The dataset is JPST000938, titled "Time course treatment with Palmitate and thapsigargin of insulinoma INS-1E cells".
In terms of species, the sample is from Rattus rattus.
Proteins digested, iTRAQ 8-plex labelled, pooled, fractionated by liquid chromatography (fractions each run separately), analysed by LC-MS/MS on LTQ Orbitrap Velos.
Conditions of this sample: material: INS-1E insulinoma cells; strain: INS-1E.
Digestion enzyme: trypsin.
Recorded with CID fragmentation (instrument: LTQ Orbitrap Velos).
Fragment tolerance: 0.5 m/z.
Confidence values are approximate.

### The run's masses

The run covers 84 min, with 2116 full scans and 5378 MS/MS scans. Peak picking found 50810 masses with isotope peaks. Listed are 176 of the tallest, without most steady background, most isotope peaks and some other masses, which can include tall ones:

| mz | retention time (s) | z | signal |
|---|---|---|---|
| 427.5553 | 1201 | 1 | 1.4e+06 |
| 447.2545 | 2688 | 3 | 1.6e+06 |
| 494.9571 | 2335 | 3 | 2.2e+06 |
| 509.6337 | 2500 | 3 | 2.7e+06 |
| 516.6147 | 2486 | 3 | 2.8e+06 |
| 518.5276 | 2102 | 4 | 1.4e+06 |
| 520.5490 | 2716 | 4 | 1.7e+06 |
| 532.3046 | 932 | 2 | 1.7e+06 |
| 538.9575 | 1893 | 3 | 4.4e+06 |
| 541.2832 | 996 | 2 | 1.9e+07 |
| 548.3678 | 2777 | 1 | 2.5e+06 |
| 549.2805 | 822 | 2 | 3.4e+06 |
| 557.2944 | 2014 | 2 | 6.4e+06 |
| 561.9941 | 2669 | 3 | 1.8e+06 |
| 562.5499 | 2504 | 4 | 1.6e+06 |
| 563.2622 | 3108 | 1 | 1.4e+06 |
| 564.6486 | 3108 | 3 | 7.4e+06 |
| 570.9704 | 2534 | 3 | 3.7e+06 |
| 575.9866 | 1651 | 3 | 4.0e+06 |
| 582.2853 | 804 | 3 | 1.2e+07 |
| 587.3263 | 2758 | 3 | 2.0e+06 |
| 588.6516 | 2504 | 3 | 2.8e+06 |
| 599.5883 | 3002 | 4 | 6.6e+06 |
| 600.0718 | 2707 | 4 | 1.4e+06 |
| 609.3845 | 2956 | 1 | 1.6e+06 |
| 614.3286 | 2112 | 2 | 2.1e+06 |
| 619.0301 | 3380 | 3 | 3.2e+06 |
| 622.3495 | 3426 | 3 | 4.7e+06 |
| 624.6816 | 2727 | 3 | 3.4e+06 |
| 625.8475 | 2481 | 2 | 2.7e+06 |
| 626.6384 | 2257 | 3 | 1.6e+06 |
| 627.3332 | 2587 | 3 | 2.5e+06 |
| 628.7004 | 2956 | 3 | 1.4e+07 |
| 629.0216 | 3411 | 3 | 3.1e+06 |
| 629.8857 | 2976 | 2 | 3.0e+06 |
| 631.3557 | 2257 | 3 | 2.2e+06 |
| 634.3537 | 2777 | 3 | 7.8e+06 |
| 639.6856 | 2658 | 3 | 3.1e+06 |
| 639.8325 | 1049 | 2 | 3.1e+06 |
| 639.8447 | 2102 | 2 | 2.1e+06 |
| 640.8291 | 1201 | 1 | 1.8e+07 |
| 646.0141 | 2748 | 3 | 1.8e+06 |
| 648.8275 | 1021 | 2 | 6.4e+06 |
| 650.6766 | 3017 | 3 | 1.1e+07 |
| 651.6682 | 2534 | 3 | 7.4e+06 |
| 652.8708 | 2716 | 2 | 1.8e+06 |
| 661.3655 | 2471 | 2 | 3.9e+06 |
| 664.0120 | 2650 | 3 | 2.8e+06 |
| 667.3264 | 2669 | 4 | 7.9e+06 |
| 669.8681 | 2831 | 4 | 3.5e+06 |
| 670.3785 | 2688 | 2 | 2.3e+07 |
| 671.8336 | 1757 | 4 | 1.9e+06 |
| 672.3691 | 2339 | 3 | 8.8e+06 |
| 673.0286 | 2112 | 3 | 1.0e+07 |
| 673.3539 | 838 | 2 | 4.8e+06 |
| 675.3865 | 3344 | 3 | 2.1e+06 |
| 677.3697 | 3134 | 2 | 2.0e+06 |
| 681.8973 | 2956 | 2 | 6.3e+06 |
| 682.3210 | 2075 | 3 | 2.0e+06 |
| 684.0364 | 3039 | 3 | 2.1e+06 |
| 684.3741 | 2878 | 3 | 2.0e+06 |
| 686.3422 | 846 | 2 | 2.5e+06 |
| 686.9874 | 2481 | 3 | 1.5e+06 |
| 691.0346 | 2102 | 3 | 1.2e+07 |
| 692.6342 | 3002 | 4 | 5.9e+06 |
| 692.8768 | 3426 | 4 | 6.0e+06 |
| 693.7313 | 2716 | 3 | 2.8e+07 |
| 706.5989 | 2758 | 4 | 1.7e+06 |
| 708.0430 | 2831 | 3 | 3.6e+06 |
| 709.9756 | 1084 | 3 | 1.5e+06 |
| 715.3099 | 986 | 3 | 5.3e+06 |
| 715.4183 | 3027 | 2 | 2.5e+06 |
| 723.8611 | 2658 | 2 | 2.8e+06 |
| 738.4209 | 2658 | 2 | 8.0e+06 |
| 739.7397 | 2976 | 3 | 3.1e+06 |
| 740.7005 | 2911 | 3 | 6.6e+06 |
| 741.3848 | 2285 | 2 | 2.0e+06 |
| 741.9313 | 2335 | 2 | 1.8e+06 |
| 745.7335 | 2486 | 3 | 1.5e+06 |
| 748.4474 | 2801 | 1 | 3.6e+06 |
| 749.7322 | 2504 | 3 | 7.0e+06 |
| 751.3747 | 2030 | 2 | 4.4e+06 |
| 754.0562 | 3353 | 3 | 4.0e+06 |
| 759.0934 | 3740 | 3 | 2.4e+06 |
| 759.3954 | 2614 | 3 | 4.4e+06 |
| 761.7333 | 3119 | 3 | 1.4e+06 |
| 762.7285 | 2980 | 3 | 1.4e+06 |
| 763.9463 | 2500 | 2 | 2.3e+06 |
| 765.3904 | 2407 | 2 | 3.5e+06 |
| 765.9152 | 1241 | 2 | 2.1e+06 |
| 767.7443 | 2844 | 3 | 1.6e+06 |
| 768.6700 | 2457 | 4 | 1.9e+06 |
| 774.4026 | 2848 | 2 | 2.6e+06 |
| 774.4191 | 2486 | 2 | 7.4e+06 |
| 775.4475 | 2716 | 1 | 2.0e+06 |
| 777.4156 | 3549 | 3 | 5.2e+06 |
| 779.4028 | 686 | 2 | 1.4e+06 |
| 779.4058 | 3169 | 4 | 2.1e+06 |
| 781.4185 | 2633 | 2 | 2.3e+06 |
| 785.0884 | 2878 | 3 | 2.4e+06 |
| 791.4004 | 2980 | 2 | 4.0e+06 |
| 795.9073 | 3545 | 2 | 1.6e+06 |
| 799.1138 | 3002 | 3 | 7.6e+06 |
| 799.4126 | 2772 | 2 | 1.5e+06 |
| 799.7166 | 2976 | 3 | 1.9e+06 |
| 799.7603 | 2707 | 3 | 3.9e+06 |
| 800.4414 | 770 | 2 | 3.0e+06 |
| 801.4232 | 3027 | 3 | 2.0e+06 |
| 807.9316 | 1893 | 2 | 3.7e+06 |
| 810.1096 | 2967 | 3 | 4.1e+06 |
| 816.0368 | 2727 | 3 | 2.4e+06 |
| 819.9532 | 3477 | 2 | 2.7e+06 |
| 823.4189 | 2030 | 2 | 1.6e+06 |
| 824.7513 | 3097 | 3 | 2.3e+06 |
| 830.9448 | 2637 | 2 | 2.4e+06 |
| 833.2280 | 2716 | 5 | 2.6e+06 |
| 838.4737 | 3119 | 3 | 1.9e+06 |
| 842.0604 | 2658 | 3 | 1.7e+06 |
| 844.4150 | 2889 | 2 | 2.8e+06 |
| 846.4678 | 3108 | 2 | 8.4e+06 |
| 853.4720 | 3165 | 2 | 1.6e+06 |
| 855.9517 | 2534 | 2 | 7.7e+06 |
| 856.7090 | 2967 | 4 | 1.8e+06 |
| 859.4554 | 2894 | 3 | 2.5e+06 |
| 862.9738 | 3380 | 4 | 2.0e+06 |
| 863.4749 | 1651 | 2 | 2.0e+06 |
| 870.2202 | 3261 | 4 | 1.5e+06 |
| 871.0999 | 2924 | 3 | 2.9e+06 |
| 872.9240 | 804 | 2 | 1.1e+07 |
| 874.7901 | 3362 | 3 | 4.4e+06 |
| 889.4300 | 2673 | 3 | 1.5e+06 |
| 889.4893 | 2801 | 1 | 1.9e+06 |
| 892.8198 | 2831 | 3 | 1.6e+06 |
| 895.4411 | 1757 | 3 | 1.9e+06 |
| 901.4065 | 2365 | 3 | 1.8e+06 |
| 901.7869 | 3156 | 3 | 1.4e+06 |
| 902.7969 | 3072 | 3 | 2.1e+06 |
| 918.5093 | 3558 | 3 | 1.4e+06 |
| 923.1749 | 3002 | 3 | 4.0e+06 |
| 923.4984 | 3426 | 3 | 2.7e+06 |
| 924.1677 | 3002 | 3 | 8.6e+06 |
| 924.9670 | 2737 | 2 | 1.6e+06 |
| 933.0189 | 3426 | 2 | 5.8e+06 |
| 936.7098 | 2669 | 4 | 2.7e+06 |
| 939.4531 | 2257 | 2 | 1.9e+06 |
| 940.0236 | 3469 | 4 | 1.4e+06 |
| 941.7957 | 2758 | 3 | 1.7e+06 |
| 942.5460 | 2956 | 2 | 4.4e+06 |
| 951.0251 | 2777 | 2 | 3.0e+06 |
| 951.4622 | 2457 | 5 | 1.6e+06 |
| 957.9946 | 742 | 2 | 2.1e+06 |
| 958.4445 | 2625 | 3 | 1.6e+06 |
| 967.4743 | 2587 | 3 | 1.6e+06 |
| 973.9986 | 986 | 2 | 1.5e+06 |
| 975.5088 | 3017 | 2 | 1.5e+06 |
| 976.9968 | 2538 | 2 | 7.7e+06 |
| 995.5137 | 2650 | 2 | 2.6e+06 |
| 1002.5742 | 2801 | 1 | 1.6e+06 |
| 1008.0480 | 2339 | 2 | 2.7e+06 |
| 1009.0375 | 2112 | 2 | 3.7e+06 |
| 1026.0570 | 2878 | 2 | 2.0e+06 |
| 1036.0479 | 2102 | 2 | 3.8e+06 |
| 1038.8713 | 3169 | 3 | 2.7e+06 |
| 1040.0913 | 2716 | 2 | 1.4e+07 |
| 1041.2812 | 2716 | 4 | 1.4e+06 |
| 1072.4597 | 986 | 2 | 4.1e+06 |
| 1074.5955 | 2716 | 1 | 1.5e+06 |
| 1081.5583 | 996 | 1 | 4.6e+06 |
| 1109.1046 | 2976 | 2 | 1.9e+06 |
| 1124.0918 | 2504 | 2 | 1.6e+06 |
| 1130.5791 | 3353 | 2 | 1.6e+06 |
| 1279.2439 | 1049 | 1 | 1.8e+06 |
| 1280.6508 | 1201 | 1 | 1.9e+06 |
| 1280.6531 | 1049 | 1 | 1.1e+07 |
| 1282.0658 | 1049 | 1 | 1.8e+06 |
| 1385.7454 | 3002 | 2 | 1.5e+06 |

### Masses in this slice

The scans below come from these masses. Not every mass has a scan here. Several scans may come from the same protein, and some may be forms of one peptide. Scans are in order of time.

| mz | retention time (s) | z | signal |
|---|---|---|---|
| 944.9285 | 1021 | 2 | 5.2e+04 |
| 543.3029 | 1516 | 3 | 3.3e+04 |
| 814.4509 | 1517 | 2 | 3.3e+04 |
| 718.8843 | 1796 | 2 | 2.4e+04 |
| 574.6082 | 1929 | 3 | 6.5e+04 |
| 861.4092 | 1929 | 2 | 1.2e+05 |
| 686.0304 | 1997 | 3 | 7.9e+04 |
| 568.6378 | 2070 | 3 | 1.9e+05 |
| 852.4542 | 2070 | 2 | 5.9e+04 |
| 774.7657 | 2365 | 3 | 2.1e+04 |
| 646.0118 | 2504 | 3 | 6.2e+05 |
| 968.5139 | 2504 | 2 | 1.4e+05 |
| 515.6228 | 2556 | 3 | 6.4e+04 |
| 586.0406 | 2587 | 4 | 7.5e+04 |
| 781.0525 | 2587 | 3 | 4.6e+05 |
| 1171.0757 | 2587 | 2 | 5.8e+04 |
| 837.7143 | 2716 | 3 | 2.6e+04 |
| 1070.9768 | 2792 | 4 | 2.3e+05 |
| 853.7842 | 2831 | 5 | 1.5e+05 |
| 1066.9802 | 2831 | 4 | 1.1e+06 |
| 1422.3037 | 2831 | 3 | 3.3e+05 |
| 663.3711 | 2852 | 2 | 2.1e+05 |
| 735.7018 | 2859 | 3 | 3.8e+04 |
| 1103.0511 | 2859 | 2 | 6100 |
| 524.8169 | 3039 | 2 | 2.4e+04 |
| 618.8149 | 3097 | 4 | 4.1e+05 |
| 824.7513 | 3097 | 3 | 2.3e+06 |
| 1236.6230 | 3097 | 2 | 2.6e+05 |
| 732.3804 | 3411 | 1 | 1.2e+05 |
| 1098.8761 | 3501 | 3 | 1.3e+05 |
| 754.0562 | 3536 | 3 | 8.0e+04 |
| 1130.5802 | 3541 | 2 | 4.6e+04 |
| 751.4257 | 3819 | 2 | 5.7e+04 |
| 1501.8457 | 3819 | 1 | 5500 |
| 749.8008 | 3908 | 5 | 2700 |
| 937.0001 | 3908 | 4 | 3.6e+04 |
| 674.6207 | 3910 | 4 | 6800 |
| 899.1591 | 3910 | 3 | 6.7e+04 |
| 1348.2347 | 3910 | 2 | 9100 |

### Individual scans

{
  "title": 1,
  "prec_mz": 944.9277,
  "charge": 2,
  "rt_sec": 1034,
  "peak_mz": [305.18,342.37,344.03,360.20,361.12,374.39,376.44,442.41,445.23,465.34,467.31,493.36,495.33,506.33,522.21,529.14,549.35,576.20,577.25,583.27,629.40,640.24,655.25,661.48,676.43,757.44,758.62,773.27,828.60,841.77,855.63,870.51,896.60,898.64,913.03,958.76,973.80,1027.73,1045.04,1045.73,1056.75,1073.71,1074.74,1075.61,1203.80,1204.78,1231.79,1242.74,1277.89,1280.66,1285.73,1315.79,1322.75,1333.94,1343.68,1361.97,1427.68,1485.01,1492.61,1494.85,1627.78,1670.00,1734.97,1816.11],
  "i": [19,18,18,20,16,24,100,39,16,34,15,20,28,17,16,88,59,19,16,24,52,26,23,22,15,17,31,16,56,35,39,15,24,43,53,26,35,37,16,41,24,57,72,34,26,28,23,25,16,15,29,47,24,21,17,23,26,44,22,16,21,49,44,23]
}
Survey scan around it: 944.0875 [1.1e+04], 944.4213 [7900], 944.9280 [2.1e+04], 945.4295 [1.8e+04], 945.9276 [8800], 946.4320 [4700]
Best match: none found

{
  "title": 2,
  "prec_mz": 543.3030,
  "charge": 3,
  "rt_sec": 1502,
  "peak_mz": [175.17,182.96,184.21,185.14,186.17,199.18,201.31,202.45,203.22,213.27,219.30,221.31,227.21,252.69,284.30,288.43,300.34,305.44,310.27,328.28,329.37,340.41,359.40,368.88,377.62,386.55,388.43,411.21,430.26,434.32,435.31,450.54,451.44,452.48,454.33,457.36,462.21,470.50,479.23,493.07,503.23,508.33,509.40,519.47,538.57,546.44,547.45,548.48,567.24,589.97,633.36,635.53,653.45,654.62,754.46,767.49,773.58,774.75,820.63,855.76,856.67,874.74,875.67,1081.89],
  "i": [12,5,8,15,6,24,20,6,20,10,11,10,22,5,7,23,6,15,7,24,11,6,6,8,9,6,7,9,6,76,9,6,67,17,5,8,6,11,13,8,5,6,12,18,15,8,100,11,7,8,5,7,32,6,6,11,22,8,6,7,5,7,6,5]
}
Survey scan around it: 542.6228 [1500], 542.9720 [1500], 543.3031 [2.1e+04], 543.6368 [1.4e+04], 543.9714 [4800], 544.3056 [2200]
Best match: (itraq8)-EIPETTDSK(itraq8)
Certainty: 0.99
Source protein: 17S U2 SnRNP complex component HTATSF1 (Htatsf1, A6KSQ2, Rattus norvegicus)
Fragment annotation:
ion	m/z
b2	547.45
b1	434.32
y1	451.44
y3	653.45
b4	773.58
a2	519.47
y1 isotope	452.48
y2	538.57
b2 isotope	548.48
b1 isotope	435.31
y6++	493.07
y4-H2O++	368.88
b4 isotope	774.75
y3-H2O	635.53
y4	754.46
y3 isotope	654.62

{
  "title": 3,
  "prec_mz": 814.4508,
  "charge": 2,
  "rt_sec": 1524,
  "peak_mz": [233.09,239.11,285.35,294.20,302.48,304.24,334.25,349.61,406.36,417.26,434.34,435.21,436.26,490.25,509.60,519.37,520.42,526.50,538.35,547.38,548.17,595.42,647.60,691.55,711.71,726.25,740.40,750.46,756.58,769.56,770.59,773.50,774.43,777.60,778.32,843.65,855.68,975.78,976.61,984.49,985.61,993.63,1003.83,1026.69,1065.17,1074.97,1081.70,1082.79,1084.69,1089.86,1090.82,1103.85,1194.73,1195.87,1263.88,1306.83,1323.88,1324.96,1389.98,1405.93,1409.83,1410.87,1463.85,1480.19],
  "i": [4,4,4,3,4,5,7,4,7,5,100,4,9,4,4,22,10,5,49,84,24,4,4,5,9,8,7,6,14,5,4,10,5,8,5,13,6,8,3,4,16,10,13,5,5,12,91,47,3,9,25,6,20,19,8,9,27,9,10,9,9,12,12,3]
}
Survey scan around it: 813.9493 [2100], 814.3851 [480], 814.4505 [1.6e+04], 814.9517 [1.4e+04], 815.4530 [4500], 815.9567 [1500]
The same neutral mass as scan 2, in a different charge state and at about the same time. Shared peaks include that scan's b1, b2, b4 and y2.
Best match: (itraq8)-EIPETTDSK(itraq8)
Certainty: 0.99
Source protein: 17S U2 SnRNP complex component HTATSF1 (Htatsf1, A6KSQ2, Rattus norvegicus)
Fragment annotation:
ion	m/z
b1	434.34
y7	1081.70
b2	547.38
y2	538.35
y7 isotope	1082.79
a2	519.37
y8	1194.73
y8 isotope	1195.87
b4	773.50
a1	406.36
y5	855.68
b4 isotope	774.43
y6	984.49
b1 isotope	435.21

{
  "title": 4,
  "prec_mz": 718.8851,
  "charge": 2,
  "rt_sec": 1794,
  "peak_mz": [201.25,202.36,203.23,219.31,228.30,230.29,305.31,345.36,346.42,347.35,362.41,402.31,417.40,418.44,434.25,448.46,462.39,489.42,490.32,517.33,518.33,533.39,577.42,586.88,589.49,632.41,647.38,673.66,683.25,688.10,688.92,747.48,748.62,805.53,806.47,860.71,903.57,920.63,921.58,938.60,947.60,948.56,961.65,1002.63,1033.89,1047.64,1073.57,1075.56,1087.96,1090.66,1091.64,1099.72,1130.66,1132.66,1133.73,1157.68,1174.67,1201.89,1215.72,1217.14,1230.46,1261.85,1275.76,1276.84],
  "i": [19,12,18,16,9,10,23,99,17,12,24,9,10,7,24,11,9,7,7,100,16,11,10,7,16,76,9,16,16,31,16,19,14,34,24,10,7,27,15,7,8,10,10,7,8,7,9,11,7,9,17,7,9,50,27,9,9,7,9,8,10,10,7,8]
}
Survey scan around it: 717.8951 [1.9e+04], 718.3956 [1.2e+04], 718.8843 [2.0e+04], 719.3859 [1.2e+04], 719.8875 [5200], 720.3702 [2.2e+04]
Best match: (itraq8)-GQSLDDLQTR
Certainty: 0.99
Source protein: Golgin A3 (Golga3, D3ZLD5, Rattus norvegicus)
Fragment annotation:
ion	m/z
y4	517.33
y5	632.41
b5	805.53
b6	920.63
b1	362.41
y6	747.48
y4 isotope	518.33
b6 isotope	921.58
y9	1075.56
b3	577.42
a2	462.39
y8	947.60
b6-NH3	903.57

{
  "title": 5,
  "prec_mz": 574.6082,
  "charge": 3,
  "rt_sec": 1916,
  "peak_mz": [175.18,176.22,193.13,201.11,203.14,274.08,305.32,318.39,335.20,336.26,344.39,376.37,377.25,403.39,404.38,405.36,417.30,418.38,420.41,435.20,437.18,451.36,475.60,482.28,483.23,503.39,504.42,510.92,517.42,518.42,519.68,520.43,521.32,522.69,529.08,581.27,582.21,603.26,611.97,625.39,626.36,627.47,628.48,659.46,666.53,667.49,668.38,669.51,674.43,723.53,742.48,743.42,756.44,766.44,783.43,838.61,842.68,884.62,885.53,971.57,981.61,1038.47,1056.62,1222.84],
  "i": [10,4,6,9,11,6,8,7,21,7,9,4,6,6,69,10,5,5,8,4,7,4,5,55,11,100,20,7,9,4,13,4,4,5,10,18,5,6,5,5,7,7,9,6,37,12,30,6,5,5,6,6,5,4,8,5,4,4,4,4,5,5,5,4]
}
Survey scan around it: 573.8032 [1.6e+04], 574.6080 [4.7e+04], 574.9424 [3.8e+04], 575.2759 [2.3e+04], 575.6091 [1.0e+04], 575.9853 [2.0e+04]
Best match: (itraq8)-VVYGDTDSVM(ox)C(cam)R
Certainty: 0.99
Source protein: DNA polymerase delta catalytic subunit (Pold1, O54747, Rattus norvegicus)
Fragment annotation:
ion	m/z
b2	503.39
b1	404.38
y3	482.28
b3	666.53
y5	668.38
y2	335.20
b2 isotope	504.42
y4	581.27
b3 isotope	667.49
y3 isotope	483.23
b1 isotope	405.36
y9++	529.08
y1	175.18
y6	783.43
y5 isotope	669.51
b5	838.61
b4	723.53
y9	1056.62
y9-H2O	1038.47
b9-H2O++	611.97
y4 isotope	582.21
a1	376.37

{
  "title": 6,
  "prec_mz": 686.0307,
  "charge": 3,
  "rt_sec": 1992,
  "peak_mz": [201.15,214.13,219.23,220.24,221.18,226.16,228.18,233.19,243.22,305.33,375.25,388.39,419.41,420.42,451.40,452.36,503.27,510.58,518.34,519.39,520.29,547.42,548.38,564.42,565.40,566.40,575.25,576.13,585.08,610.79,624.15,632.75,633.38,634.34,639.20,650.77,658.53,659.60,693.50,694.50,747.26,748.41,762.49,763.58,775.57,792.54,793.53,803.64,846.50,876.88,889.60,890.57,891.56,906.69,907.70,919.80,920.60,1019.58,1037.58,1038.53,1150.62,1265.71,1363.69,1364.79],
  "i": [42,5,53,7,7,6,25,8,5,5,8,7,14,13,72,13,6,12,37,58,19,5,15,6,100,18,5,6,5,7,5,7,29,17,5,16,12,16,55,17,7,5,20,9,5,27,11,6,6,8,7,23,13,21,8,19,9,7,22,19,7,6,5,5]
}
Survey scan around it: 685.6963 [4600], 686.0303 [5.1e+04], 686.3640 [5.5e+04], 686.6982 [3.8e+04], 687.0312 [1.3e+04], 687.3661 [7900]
Best match: (itraq8)-EVDEQ(deam)MLNVQNK(itraq8)
Certainty: 0.55
Other contenders: (itraq8)-EVDEQMLN(deam)VQNK(itraq8), 0.35
Source protein: Tubulin beta-4B chain (Tubb4b, Q6P9T8, Rattus norvegicus) (or a close relative)
Fragment annotation (best match):
ion	m/z
y2	565.40
y1	451.40
b6++	519.39
y3	693.50
y4	792.54
b6	1037.58
y5	906.69
y10++	762.49
y2 isotope	566.40
y3 isotope	694.50
y2-NH3	548.38
y1 isotope	452.36
y6++ or b6-H2O++	510.58
y4 isotope	793.53
y5 isotope	907.70
b7	1150.62
y1++	226.16
y2-H2O	547.42
y4-NH3	775.57
b9 isotope	1364.79
b9	1363.69

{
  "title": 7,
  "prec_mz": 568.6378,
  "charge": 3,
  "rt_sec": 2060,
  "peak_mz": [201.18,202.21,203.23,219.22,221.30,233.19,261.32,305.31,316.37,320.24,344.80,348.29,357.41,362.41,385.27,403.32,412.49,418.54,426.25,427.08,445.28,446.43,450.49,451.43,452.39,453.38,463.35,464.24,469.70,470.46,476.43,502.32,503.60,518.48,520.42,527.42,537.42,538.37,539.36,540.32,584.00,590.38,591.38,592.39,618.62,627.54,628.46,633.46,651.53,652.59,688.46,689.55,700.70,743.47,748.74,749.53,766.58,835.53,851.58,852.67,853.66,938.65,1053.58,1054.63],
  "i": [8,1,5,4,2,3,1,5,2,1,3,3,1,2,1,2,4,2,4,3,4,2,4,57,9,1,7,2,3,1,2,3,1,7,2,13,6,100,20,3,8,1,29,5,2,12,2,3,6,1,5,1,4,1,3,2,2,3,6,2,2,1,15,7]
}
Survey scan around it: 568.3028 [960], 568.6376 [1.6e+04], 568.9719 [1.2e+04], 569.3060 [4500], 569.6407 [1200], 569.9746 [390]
Best match: (itraq8)-GGGDPYSDLSK(itraq8)
Certainty: 0.99
Source protein: Metal transporter (Cnnm3, D4ACK7, Rattus norvegicus)
Fragment annotation:
ion	m/z
y2	538.37
y1	451.43
b4	591.38
y2 isotope	539.36
b8	1053.58
b8++	527.42
b10++	627.54
y1 isotope	452.39
b9++	584.00
b8-H2O++	518.48
b8 isotope	1054.63
b6	851.58
y3	651.53
b5	688.46
b4 isotope	592.39
b6++	426.25
b5++	344.80
y3-H2O	633.46
y5-H2O	835.53
b1	362.41
b6 isotope	852.67
y4	766.58
b5 isotope	689.55
y3 isotope	652.59

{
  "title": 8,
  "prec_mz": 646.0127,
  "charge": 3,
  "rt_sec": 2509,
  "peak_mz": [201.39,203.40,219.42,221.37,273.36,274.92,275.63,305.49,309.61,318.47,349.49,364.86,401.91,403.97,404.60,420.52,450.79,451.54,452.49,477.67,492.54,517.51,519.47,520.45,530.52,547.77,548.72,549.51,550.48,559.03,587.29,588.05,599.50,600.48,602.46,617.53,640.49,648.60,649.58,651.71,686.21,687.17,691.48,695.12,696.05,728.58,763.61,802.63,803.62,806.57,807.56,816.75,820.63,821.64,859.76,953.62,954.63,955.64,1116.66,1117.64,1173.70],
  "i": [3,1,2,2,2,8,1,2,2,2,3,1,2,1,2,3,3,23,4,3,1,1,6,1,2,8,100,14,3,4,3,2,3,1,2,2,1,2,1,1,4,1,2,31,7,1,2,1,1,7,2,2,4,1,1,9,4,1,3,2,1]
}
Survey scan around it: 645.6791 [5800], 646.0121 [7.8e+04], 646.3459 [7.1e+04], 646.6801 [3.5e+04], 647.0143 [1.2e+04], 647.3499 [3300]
Best match: (itraq8)-DVTADFYGQSPK(itraq8)
Certainty: 0.99
Source protein: Dipeptidyl peptidase 2 (Dpp7, Q9EPB1, Rattus norvegicus)
Fragment annotation:
ion	m/z
y2	548.72
b10++	695.12
y1	451.54
b6	953.62
y2++	274.92
b5	806.57
b2	519.47
b7++	559.03
y1 isotope	452.49
b6 isotope	954.63
b10-H2O++	686.21
y5	820.63
b1	420.52
b7	1116.66
b4	691.48
b5 isotope	807.56
y3++	318.47
b7 isotope	1117.64
y5 isotope	821.64
b2 isotope	520.45
b8	1173.70

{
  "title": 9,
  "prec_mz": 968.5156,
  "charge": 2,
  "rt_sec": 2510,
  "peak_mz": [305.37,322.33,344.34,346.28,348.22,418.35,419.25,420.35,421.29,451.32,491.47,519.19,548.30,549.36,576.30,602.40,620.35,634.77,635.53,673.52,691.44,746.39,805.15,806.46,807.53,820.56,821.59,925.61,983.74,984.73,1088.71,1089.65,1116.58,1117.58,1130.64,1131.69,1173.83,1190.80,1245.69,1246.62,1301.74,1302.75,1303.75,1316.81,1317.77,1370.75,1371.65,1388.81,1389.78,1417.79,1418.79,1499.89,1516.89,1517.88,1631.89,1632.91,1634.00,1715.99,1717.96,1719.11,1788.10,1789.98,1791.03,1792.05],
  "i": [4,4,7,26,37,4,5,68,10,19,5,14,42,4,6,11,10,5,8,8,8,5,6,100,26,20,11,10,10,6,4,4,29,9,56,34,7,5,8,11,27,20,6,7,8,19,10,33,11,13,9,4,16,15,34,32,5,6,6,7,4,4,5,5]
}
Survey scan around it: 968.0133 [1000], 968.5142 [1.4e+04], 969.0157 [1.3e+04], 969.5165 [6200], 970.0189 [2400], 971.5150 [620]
Same neutral mass as scan 8, in a different charge state and at about the same time. The peaks in common include that scan's b1, b2, b4, b5, b7, y1, y2 and y5.
Best match: (itraq8)-DVTADFYGQSPK(itraq8)
Certainty: 0.99
Source protein: Dipeptidyl peptidase 2 (Dpp7, Q9EPB1, Rattus norvegicus)
Fragment annotation:
ion	m/z
b5	806.46
b1	420.35
y7	1130.64
y2	548.30
y7 isotope	1131.69
b10	1388.81
b7	1116.58
b9	1301.74
b5 isotope	807.53
b9 isotope	1302.75
y5	820.56
y1	451.32
b10-H2O	1370.75
y11	1516.89
y11 isotope	1517.88
b2	519.19
y10	1417.79
b10 isotope	1389.78
b3-H2O	602.40
y5 isotope	821.59
b3	620.35
a6	925.61
b1 isotope	421.29
y6	983.74
y10 isotope	1418.79
b7 isotope	1117.58
b4-H2O	673.52
y8	1245.69
b4	691.44
y3	635.53
y9	1316.81
y6 isotope	984.73
y4-NH3	746.39
a2	491.47
y2 isotope	549.36
y11-NH3	1499.89

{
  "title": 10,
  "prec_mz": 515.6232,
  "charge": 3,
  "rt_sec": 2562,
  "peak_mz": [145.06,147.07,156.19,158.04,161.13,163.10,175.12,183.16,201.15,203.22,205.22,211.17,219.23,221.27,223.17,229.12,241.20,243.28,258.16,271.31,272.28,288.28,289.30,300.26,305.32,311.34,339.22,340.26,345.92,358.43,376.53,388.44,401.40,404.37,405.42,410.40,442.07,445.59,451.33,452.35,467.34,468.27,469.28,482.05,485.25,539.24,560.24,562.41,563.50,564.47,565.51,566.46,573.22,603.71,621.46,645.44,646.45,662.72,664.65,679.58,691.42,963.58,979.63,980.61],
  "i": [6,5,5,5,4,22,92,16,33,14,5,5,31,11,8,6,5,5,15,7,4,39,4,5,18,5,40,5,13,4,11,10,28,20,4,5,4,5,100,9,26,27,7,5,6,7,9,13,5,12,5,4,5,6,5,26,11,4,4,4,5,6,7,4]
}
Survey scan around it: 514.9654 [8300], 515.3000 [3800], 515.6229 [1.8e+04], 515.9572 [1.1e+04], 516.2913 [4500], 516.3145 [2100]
Best match: unknown

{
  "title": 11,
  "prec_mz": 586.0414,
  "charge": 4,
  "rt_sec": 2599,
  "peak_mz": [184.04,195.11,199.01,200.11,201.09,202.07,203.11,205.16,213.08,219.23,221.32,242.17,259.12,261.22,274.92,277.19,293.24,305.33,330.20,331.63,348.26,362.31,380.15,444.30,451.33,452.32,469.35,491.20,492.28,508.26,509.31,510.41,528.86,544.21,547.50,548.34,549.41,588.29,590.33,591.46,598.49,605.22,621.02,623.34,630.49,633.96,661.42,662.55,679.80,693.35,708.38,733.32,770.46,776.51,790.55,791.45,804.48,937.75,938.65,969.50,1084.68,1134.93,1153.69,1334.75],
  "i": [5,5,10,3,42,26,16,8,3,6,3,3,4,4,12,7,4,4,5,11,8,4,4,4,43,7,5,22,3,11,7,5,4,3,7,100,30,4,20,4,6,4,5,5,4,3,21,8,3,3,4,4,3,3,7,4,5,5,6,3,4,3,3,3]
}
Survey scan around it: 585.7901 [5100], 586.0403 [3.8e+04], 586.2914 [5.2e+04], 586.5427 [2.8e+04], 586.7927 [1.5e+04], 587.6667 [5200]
Best match: (itraq8)-GEVAEM(ox)FSYEESNPK(itraq8)
Certainty: 0.99
Source protein: Histocompatibility 13 (Predicted), isoform CRA_d (Hm13, A6KHP9, Rattus norvegicus)
Fragment annotation:
ion	m/z
y2	548.34
y1	451.33
y2 isotope	549.41
b2	491.20
b4	661.42
b3	590.33
y2++	274.92
y3++ or b4++	331.63
b5	790.55
y1 isotope	452.32
b1	362.31
b5 isotope	791.45
b7	1084.68
b3 isotope	591.46
b2 isotope	492.28
y10++	776.51
b9	1334.75

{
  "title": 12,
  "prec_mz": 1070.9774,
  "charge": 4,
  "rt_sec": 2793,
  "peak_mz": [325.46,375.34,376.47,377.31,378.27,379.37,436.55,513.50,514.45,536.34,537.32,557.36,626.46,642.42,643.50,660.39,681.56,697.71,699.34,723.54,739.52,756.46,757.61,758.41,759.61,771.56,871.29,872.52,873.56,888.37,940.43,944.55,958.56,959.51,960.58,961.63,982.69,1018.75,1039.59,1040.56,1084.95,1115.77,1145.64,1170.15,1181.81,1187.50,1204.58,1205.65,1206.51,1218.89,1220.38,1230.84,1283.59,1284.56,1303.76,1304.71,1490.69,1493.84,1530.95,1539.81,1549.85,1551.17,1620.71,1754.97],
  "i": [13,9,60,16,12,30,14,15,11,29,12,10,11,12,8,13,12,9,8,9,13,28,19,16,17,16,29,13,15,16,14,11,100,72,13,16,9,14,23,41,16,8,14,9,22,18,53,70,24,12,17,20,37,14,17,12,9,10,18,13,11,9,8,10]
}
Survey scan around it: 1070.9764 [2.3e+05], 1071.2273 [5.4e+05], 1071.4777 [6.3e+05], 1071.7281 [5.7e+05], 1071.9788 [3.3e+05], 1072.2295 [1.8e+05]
Best match: (itraq8)-SM(ox)QP(ox)GSDQNHFC(cam)QPTDVAVEPSTGAVFVSDGYC(cam)NSR
Certainty: 0.30
Source protein: Peptidylglycine alpha-amidating monooxygenase (Pam, P14925, Rattus norvegicus), if the peptide is right
Fragment annotation:
ion	m/z
y8	958.56
y8 isotope	959.51
y33+++ or y23-H2O++	1205.65
y3	376.47
y10	1204.58
y9-NH3	1040.56
y4	536.34
y7	871.29
y6	756.46
b7	1039.59
y10-NH3	1187.50
y11	1303.76
y3 isotope	377.31
y7++	436.55
y8-H2O	940.43
y11 isotope	1304.71
y4 isotope	537.32
b19++	1218.89
y21++	1115.77
y5	699.34

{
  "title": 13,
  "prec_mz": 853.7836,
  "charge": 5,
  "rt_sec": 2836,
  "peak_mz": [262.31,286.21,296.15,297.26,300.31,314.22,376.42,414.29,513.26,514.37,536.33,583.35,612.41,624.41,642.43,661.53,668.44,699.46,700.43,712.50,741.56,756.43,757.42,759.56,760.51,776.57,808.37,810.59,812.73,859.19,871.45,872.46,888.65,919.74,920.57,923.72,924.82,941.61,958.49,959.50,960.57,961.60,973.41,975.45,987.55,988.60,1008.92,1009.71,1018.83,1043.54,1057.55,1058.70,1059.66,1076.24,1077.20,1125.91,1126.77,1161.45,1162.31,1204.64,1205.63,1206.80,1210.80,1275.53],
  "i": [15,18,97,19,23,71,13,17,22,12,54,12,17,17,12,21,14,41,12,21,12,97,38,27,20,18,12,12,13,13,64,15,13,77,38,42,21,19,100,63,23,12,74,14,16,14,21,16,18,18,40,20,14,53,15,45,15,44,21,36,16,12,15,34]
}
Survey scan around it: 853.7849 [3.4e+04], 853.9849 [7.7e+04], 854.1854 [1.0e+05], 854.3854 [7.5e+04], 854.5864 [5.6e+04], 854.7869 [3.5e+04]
Best match: (itraq8)-SM(ox)QPGSDQNHFC(cam)QPTDVAVEPSTGAVFVSDGYC(cam)NSR
Certainty: 0.90
Source protein: Peptidylglycine alpha-amidating monooxygenase (Pam, P14925, Rattus norvegicus)
Fragment annotation:
ion	m/z
y8	958.49
y6	756.43
b13++	919.74
y18++	973.41
y7	871.45
y8 isotope	959.50
y4	536.33
b16++	1076.24
b17++	1125.91
b18++	1161.45
y17++	923.72
y5	699.46
y9	1057.55
y6 isotope	757.42
y10	1204.64
b20++	1275.53
y19++	1008.92
y9 isotope	1058.70
b15++	1018.83
y10 isotope	1205.63
y7 isotope	872.46
y2	262.31
b19++	1210.80
y3	376.42
y16++	859.19
y5 isotope	700.43
y15++	810.59

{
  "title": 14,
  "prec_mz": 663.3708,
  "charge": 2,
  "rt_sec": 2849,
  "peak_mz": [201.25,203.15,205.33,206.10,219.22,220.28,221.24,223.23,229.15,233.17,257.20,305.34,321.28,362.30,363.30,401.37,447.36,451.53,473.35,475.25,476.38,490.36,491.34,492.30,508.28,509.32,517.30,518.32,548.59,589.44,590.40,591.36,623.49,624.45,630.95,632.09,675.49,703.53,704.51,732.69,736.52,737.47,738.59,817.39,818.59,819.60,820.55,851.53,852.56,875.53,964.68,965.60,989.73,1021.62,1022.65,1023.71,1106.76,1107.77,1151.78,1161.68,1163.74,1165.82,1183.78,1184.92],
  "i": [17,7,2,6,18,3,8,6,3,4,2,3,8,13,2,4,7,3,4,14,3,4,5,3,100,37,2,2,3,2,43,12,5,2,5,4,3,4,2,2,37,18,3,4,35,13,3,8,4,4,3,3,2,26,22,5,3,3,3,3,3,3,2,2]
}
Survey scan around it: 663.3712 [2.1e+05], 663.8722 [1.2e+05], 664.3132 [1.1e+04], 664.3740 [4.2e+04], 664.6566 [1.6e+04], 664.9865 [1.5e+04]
Best match: (itraq8)-GLDIDGLYR
Certainty: 0.99
Source protein: Rho GTPase-activating protein 27 (Arhgap27, Q6TLK4, Rattus norvegicus)
Fragment annotation:
ion	m/z
y4	508.28
b3	590.40
y6	736.52
y4 isotope	509.32
b5	818.59
y6 isotope	737.47
b2	475.25
b1	362.30
b5 isotope	819.60
b3 isotope	591.36
y7	851.53
y2-NH3	321.28
a2	447.36
y5	623.49
y4-NH3	491.34
b6	875.53
y7 isotope	852.56
y4-H2O	490.36
b4	703.53
y8	964.68
y3	451.53
a4	675.49
b2 isotope	476.38
b8	1151.78
b1 isotope	363.30
y5 isotope	624.45
b4 isotope	704.51

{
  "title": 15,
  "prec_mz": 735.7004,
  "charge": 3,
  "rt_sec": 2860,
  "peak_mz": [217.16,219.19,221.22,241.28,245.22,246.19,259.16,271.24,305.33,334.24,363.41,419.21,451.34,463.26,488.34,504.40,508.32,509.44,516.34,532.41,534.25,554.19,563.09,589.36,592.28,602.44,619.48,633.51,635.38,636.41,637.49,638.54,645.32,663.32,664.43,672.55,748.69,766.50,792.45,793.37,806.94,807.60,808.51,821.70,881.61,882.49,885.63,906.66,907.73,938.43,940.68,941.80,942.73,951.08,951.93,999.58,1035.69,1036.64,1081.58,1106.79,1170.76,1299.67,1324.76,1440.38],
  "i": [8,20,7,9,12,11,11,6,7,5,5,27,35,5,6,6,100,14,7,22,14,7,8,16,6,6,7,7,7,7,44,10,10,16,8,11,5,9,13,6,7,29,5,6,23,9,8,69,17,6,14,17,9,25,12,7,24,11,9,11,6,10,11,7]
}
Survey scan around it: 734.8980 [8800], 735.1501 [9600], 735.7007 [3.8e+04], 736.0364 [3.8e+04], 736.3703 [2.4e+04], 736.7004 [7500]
Best match: (itraq8)-NLGM(ox)AVEAW(diox)DEEGK(itraq8)
Certainty: 0.90
Source protein: Acetoacetyl-CoA synthetase (Aacs, Q9JMI1, Rattus norvegicus)
Fragment annotation:
ion	m/z
y2	508.32
b6	906.66
y3	637.49
y1	451.34
b5	807.60
b1	419.21
b7	1035.69
y5	881.61
b2	532.41
b6 isotope	907.73
b3	589.36
b9++	663.32
y2 isotope	509.44
b8	1106.79
b7 isotope	1036.64
b9	1324.76
y8	1299.67
y3 isotope	638.54
y6-H2O	1081.58
y5 isotope	882.49
y4	766.50
b8++	554.19
y3-H2O	619.48
y7	1170.76
a2	504.40
b5 isotope	808.51

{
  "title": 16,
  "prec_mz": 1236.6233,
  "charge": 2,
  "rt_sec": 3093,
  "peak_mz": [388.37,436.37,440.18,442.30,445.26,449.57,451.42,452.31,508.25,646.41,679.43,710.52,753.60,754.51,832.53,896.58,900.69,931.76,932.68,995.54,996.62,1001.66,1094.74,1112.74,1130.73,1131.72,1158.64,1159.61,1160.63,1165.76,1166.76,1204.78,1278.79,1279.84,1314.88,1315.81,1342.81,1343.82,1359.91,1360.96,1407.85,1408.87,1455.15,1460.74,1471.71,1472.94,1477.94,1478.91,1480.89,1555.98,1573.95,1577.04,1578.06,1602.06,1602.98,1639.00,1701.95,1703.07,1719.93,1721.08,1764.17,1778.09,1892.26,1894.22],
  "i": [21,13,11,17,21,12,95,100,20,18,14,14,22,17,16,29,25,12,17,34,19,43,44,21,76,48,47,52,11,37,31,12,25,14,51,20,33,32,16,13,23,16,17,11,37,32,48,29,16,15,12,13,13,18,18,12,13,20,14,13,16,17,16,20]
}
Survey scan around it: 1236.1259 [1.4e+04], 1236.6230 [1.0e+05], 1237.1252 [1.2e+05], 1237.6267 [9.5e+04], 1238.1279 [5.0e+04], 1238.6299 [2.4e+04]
Best match: (itraq8)-M(ox)EEGEVYAIETFGSTGK(itraq8)
Certainty: 0.99
Source protein: Methionine aminopeptidase 2 (Metap2, P38062, Rattus norvegicus)
Fragment annotation:
ion	m/z
b1	452.31
y1	451.42
y8	1130.73
y10	1314.88
y8 isotope	1131.72
y11	1477.94
b7	1158.64
y7	1001.66
b10	1471.71
b6	995.54
b9	1342.81
b9 isotope	1343.82
y11 isotope	1478.91
b5	896.58
y6	900.69
y5	753.60
y8-H2O	1112.74
y10 isotope	1315.81
b6 isotope	996.62
b12	1719.93
b3	710.52
y4-NH3	679.43
b12-H2O	1701.95
y12	1577.04
y12 isotope	1578.06
b12 isotope	1721.08

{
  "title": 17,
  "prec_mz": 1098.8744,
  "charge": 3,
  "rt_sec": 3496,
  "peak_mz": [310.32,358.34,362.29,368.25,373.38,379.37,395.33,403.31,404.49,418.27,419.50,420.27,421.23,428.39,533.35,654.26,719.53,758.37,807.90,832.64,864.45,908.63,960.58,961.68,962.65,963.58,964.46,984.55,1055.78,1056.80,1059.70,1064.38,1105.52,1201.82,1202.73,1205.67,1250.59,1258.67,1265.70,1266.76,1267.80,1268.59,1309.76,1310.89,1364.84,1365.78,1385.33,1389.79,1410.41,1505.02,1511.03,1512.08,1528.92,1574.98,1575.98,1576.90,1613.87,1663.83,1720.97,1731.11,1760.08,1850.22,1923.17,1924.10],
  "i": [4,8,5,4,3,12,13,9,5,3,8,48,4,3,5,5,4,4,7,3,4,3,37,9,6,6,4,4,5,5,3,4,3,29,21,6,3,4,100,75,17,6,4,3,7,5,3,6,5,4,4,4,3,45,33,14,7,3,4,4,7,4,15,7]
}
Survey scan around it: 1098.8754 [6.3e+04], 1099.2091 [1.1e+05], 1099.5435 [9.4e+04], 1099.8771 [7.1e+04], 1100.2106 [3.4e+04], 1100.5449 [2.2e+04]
Best match: (itraq8)-DISVLQC(cam)H(ox)GDC(cam)DPLVPLM(ox)FGSLTVER
Certainty: 0.65
Source protein: Acyl-protein thioesterase 1 (Lypla1, P70470, Rattus norvegicus), if the peptide is right
Fragment annotation:
ion	m/z
y11	1265.70
y11 isotope	1266.76
b1	420.27
y14	1574.98
b6	960.58
y14 isotope	1575.98
b6 isotope	961.68
y3	403.31
y12	1364.84
y12 isotope	1365.78
b2	533.35
b4	719.53
b1 isotope	421.23
b19-H2O++	1258.67
b5	832.64
y8	908.63

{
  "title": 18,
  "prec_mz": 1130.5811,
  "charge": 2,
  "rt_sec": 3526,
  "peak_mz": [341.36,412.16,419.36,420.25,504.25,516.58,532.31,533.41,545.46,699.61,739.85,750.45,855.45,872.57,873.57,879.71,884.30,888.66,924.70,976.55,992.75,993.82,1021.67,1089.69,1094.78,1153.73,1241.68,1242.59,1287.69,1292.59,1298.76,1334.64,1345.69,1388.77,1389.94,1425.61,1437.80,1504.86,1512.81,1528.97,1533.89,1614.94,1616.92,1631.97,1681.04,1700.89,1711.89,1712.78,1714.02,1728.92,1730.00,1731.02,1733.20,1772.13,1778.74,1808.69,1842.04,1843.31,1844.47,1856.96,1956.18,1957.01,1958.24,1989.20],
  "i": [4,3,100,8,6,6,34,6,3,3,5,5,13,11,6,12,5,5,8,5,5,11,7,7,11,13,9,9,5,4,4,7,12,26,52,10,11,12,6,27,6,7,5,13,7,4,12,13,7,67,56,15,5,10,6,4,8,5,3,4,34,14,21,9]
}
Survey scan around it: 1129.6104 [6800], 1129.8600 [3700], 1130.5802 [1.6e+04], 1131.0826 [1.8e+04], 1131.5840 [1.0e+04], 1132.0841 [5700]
Best match: (itraq8)-NIPQDFFTFNSEEIVR
Certainty: 0.99
Source protein: Ectonucleotide pyrophosphatase/phosphodiesterase family member 3 (Enpp3, P97675, Rattus norvegicus)
Fragment annotation:
ion	m/z
b1	419.36
y14	1728.92
y14 isotope	1730.00
b2	532.31
b10	1528.97
y11	1388.77
y14-NH3 isotope	1712.78
b5-NH3	855.45
y13	1631.97
y14-NH3	1711.89
y9	1094.78
y8	993.82
b5	872.57
y10	1241.68
y15	1842.04
b1 isotope	420.25
y13-NH3	1614.94
b2 isotope	533.41
y4	516.58
a2	504.25
b5 isotope	873.57
y8-NH3	976.55
b13-NH3	1856.96

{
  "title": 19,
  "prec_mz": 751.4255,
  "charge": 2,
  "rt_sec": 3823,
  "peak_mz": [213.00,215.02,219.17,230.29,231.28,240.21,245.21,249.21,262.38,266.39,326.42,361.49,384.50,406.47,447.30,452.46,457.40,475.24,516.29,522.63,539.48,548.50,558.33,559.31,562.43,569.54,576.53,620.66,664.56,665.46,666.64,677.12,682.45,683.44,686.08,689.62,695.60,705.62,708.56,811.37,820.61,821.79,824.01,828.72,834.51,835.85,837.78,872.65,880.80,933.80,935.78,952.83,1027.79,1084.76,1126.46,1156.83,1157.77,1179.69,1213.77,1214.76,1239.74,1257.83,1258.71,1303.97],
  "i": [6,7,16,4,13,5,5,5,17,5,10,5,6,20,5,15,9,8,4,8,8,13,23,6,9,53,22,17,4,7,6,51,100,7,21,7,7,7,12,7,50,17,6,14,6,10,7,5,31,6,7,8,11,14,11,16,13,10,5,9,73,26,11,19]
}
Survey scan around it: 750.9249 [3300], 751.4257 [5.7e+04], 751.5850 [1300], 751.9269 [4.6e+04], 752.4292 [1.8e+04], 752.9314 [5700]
Best match: (itraq8)-TYLPTFETII
Certainty: 0.99
Source protein: Ectonucleotide pyrophosphatase/phosphodiesterase family member 3 (Enpp3, P97675, Rattus norvegicus)
Fragment annotation:
ion	m/z
b3	682.45
b8-H2O	1239.74
b2	569.54
y7	820.61
b5	880.80
b8	1257.83
b1	406.47
y7 isotope	821.79
b7	1156.83
b7 isotope	1157.77
b8 isotope	1258.71
b6	1027.79
y4-H2O	457.40
b3 isotope	683.44
y6-H2O	705.62
y8	933.80
b3-H2O	664.56

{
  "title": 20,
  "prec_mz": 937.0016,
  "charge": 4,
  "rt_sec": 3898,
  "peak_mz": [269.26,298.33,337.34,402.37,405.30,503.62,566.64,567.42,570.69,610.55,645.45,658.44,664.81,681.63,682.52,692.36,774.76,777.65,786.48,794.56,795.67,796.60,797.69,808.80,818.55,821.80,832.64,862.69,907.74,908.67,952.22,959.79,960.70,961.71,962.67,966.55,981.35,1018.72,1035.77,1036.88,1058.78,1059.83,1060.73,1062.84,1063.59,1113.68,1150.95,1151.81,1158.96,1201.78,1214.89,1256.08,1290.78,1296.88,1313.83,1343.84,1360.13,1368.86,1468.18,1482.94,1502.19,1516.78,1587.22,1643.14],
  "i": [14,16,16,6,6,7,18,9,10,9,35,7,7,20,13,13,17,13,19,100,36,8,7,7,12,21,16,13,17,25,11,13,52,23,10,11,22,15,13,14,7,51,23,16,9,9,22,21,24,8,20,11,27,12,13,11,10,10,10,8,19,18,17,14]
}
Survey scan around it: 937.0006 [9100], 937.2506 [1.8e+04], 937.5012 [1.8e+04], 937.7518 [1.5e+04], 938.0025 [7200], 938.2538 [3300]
Best match: (itraq8)-LNLGEEVPVIIHRDNIISDYDQIIDYVER
Certainty: 0.99
Source protein: Ganglioside-induced differentiation-associated protein 1-like 1 (Gdap1l1, B4F774, Rattus norvegicus)
Fragment annotation:
ion	m/z
y6	794.56
b6	960.70
b7	1059.83
y6 isotope	795.67
b3	645.45
b7 isotope	1060.73
b6 isotope	961.71
y5	681.63
y4	566.64
y7	907.74
y8-NH3	1018.72
y8	1035.77
y10	1313.83
y6-NH3	777.65
y14-H2O++	862.69
y10-NH3	1296.88
b9	1256.08
y22++	1343.84
b10	1368.86

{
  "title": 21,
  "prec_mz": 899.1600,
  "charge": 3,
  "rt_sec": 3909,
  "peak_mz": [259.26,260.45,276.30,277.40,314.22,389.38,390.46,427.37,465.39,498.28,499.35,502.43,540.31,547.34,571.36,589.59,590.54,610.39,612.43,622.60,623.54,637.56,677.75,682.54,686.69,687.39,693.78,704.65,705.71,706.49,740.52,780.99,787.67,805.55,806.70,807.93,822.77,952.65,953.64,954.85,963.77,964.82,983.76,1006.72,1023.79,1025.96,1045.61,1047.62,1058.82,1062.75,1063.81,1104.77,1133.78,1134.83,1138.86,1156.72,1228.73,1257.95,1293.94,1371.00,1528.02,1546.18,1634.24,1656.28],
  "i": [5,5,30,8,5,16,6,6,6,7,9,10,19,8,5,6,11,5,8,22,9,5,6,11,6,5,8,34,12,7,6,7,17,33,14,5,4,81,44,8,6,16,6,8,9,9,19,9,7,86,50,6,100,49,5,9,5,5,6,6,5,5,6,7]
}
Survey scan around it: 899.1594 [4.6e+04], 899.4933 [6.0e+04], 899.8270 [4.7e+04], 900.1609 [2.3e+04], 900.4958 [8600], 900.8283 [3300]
Best match: (itraq8)-FVAAQAAVAPAEELAFTDSLITR
Certainty: 0.99
Source protein: Geranylgeranyl transferase type-2 subunit alpha (Rabggta, Q08602, Rattus norvegicus)
Fragment annotation:
ion	m/z
b9	1133.78
b8	1062.75
y8	952.65
b8 isotope	1063.81
b9 isotope	1134.83
y8 isotope	953.64
y6	704.65
y7	805.55
y2	276.30
b3	622.60
y3	389.38
y7 isotope	806.70
y6 isotope	705.71
y4	502.43
b3 isotope	623.54
y9	1023.79
y9-NH3	1006.72
b7	963.77
y5	589.59
y3 isotope	390.46
y2-NH3	259.26

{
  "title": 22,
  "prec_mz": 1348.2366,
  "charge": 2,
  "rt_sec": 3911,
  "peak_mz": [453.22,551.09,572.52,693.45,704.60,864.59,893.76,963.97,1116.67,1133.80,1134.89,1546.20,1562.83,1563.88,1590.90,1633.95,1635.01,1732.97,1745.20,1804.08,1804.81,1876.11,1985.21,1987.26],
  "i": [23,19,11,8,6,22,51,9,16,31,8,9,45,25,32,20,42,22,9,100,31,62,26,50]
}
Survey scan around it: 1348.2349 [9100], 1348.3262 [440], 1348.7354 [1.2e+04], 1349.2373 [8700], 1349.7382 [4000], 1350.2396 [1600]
Same neutral mass as scan 21, in a different charge state and at about the same time. Shared peaks include scan 21's b7, b9 and y6.
Best match: (itraq8)-FVAAQAAVAPAEELAFTDSLITR
Certainty: 0.90
Source protein: Geranylgeranyl transferase type-2 subunit alpha (Rabggta, Q08602, Rattus norvegicus)
Fragment annotation:
ion	m/z
y17	1804.08
y17-H2O++	893.76
y14	1562.83
b9	1133.80
y19-H2O	1985.21
y14 isotope	1563.88
a6	864.59
y16	1732.97
y15	1633.95
b9-NH3	1116.67
y5-NH3	572.52
b7	963.97
b9 isotope	1134.89
b4	693.45
y6	704.60

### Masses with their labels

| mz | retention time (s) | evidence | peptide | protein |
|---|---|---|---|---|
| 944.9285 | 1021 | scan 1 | not assigned | - |
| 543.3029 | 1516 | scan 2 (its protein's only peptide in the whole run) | (itraq8)-EIPETTDSK(itraq8) | Htatsf1 (rests on one peptide) |
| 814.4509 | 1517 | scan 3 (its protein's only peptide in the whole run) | (itraq8)-EIPETTDSK(itraq8) | Htatsf1 (rests on one peptide) |
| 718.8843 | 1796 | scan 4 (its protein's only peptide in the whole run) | (itraq8)-GQSLDDLQTR | Golga3 (rests on one peptide) |
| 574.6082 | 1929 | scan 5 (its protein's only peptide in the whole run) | (itraq8)-VVYGDTDSVM(ox)C(cam)R | Pold1 (rests on one peptide) |
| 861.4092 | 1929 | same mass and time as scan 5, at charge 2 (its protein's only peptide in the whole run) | (itraq8)-VVYGDTDSVM(ox)C(cam)R | Pold1 (rests on one peptide) |
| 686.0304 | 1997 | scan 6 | (itraq8)-EVDEQ(deam)MLNVQNK(itraq8) (site uncertain) | Tubb4b (or a close relative) |
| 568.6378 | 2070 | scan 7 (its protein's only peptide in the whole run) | (itraq8)-GGGDPYSDLSK(itraq8) | Cnnm3 (rests on one peptide) |
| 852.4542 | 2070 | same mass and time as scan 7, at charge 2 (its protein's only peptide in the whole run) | (itraq8)-GGGDPYSDLSK(itraq8) | Cnnm3 (rests on one peptide) |
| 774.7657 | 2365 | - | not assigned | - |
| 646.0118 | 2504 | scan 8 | (itraq8)-DVTADFYGQSPK(itraq8) | Dpp7 |
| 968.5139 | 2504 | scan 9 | (itraq8)-DVTADFYGQSPK(itraq8) | Dpp7 |
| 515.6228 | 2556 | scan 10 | not assigned | - |
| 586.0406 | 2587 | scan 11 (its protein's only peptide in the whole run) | (itraq8)-GEVAEM(ox)FSYEESNPK(itraq8) | Hm13 (rests on one peptide) |
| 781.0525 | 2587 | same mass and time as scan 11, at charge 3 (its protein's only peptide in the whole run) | (itraq8)-GEVAEM(ox)FSYEESNPK(itraq8) | Hm13 (rests on one peptide) |
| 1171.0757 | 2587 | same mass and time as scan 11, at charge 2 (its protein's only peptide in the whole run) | (itraq8)-GEVAEM(ox)FSYEESNPK(itraq8) | Hm13 (rests on one peptide) |
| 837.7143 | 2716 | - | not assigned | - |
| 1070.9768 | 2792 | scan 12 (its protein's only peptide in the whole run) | (itraq8)-SM(ox)QP(ox)GSDQNHFC(cam)QPTDVAVEPSTGAVFVSDGYC(cam)NSR (only a guess) | Pam, if the peptide is right (rests on one peptide) |
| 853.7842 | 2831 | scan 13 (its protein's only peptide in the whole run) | (itraq8)-SM(ox)QPGSDQNHFC(cam)QPTDVAVEPSTGAVFVSDGYC(cam)NSR | Pam (rests on one peptide) |
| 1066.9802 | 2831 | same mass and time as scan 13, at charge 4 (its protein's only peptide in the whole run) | (itraq8)-SM(ox)QPGSDQNHFC(cam)QPTDVAVEPSTGAVFVSDGYC(cam)NSR | Pam (rests on one peptide) |
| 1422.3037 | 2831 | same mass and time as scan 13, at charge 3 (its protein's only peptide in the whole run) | (itraq8)-SM(ox)QPGSDQNHFC(cam)QPTDVAVEPSTGAVFVSDGYC(cam)NSR | Pam (rests on one peptide) |
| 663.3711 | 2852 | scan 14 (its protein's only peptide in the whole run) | (itraq8)-GLDIDGLYR | Arhgap27 (rests on one peptide) |
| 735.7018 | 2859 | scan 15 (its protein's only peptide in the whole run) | (itraq8)-NLGM(ox)AVEAW(diox)DEEGK(itraq8) | Aacs (rests on one peptide) |
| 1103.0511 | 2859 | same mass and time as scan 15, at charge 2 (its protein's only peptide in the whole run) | (itraq8)-NLGM(ox)AVEAW(diox)DEEGK(itraq8) | Aacs (rests on one peptide) |
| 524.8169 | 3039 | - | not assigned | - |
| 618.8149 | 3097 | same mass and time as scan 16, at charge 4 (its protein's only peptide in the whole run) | (itraq8)-M(ox)EEGEVYAIETFGSTGK(itraq8) | Metap2 (rests on one peptide) |
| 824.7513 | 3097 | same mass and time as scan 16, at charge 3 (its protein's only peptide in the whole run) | (itraq8)-M(ox)EEGEVYAIETFGSTGK(itraq8) | Metap2 (rests on one peptide) |
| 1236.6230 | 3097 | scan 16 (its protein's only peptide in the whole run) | (itraq8)-M(ox)EEGEVYAIETFGSTGK(itraq8) | Metap2 (rests on one peptide) |
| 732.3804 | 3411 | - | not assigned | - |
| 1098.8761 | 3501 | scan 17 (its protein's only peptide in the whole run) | (itraq8)-DISVLQC(cam)H(ox)GDC(cam)DPLVPLM(ox)FGSLTVER (uncertain) | Lypla1, if the peptide is right (rests on one peptide) |
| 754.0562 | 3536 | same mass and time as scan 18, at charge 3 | (itraq8)-NIPQDFFTFNSEEIVR | Enpp3 |
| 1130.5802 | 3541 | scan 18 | (itraq8)-NIPQDFFTFNSEEIVR | Enpp3 |
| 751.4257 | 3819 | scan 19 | (itraq8)-TYLPTFETII | Enpp3 |
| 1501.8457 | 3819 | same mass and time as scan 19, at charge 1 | (itraq8)-TYLPTFETII | Enpp3 |
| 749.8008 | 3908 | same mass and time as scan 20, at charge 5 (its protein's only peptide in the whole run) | (itraq8)-LNLGEEVPVIIHRDNIISDYDQIIDYVER | Gdap1l1 (rests on one peptide) |
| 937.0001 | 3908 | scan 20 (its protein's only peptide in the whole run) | (itraq8)-LNLGEEVPVIIHRDNIISDYDQIIDYVER | Gdap1l1 (rests on one peptide) |
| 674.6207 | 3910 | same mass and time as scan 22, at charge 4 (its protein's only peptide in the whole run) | (itraq8)-FVAAQAAVAPAEELAFTDSLITR | Rabggta (rests on one peptide) |
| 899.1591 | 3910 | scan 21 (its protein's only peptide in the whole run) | (itraq8)-FVAAQAAVAPAEELAFTDSLITR | Rabggta (rests on one peptide) |
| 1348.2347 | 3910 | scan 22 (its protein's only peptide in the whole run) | (itraq8)-FVAAQAAVAPAEELAFTDSLITR | Rabggta (rests on one peptide) |

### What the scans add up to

- Scans 18 and 19: 2 peptides of Ectonucleotide pyrophosphatase/phosphodiesterase family member 3 (Enpp3, P97675, Rattus norvegicus). These scans cover residues 410-425 and 866-875 of its 875 residues.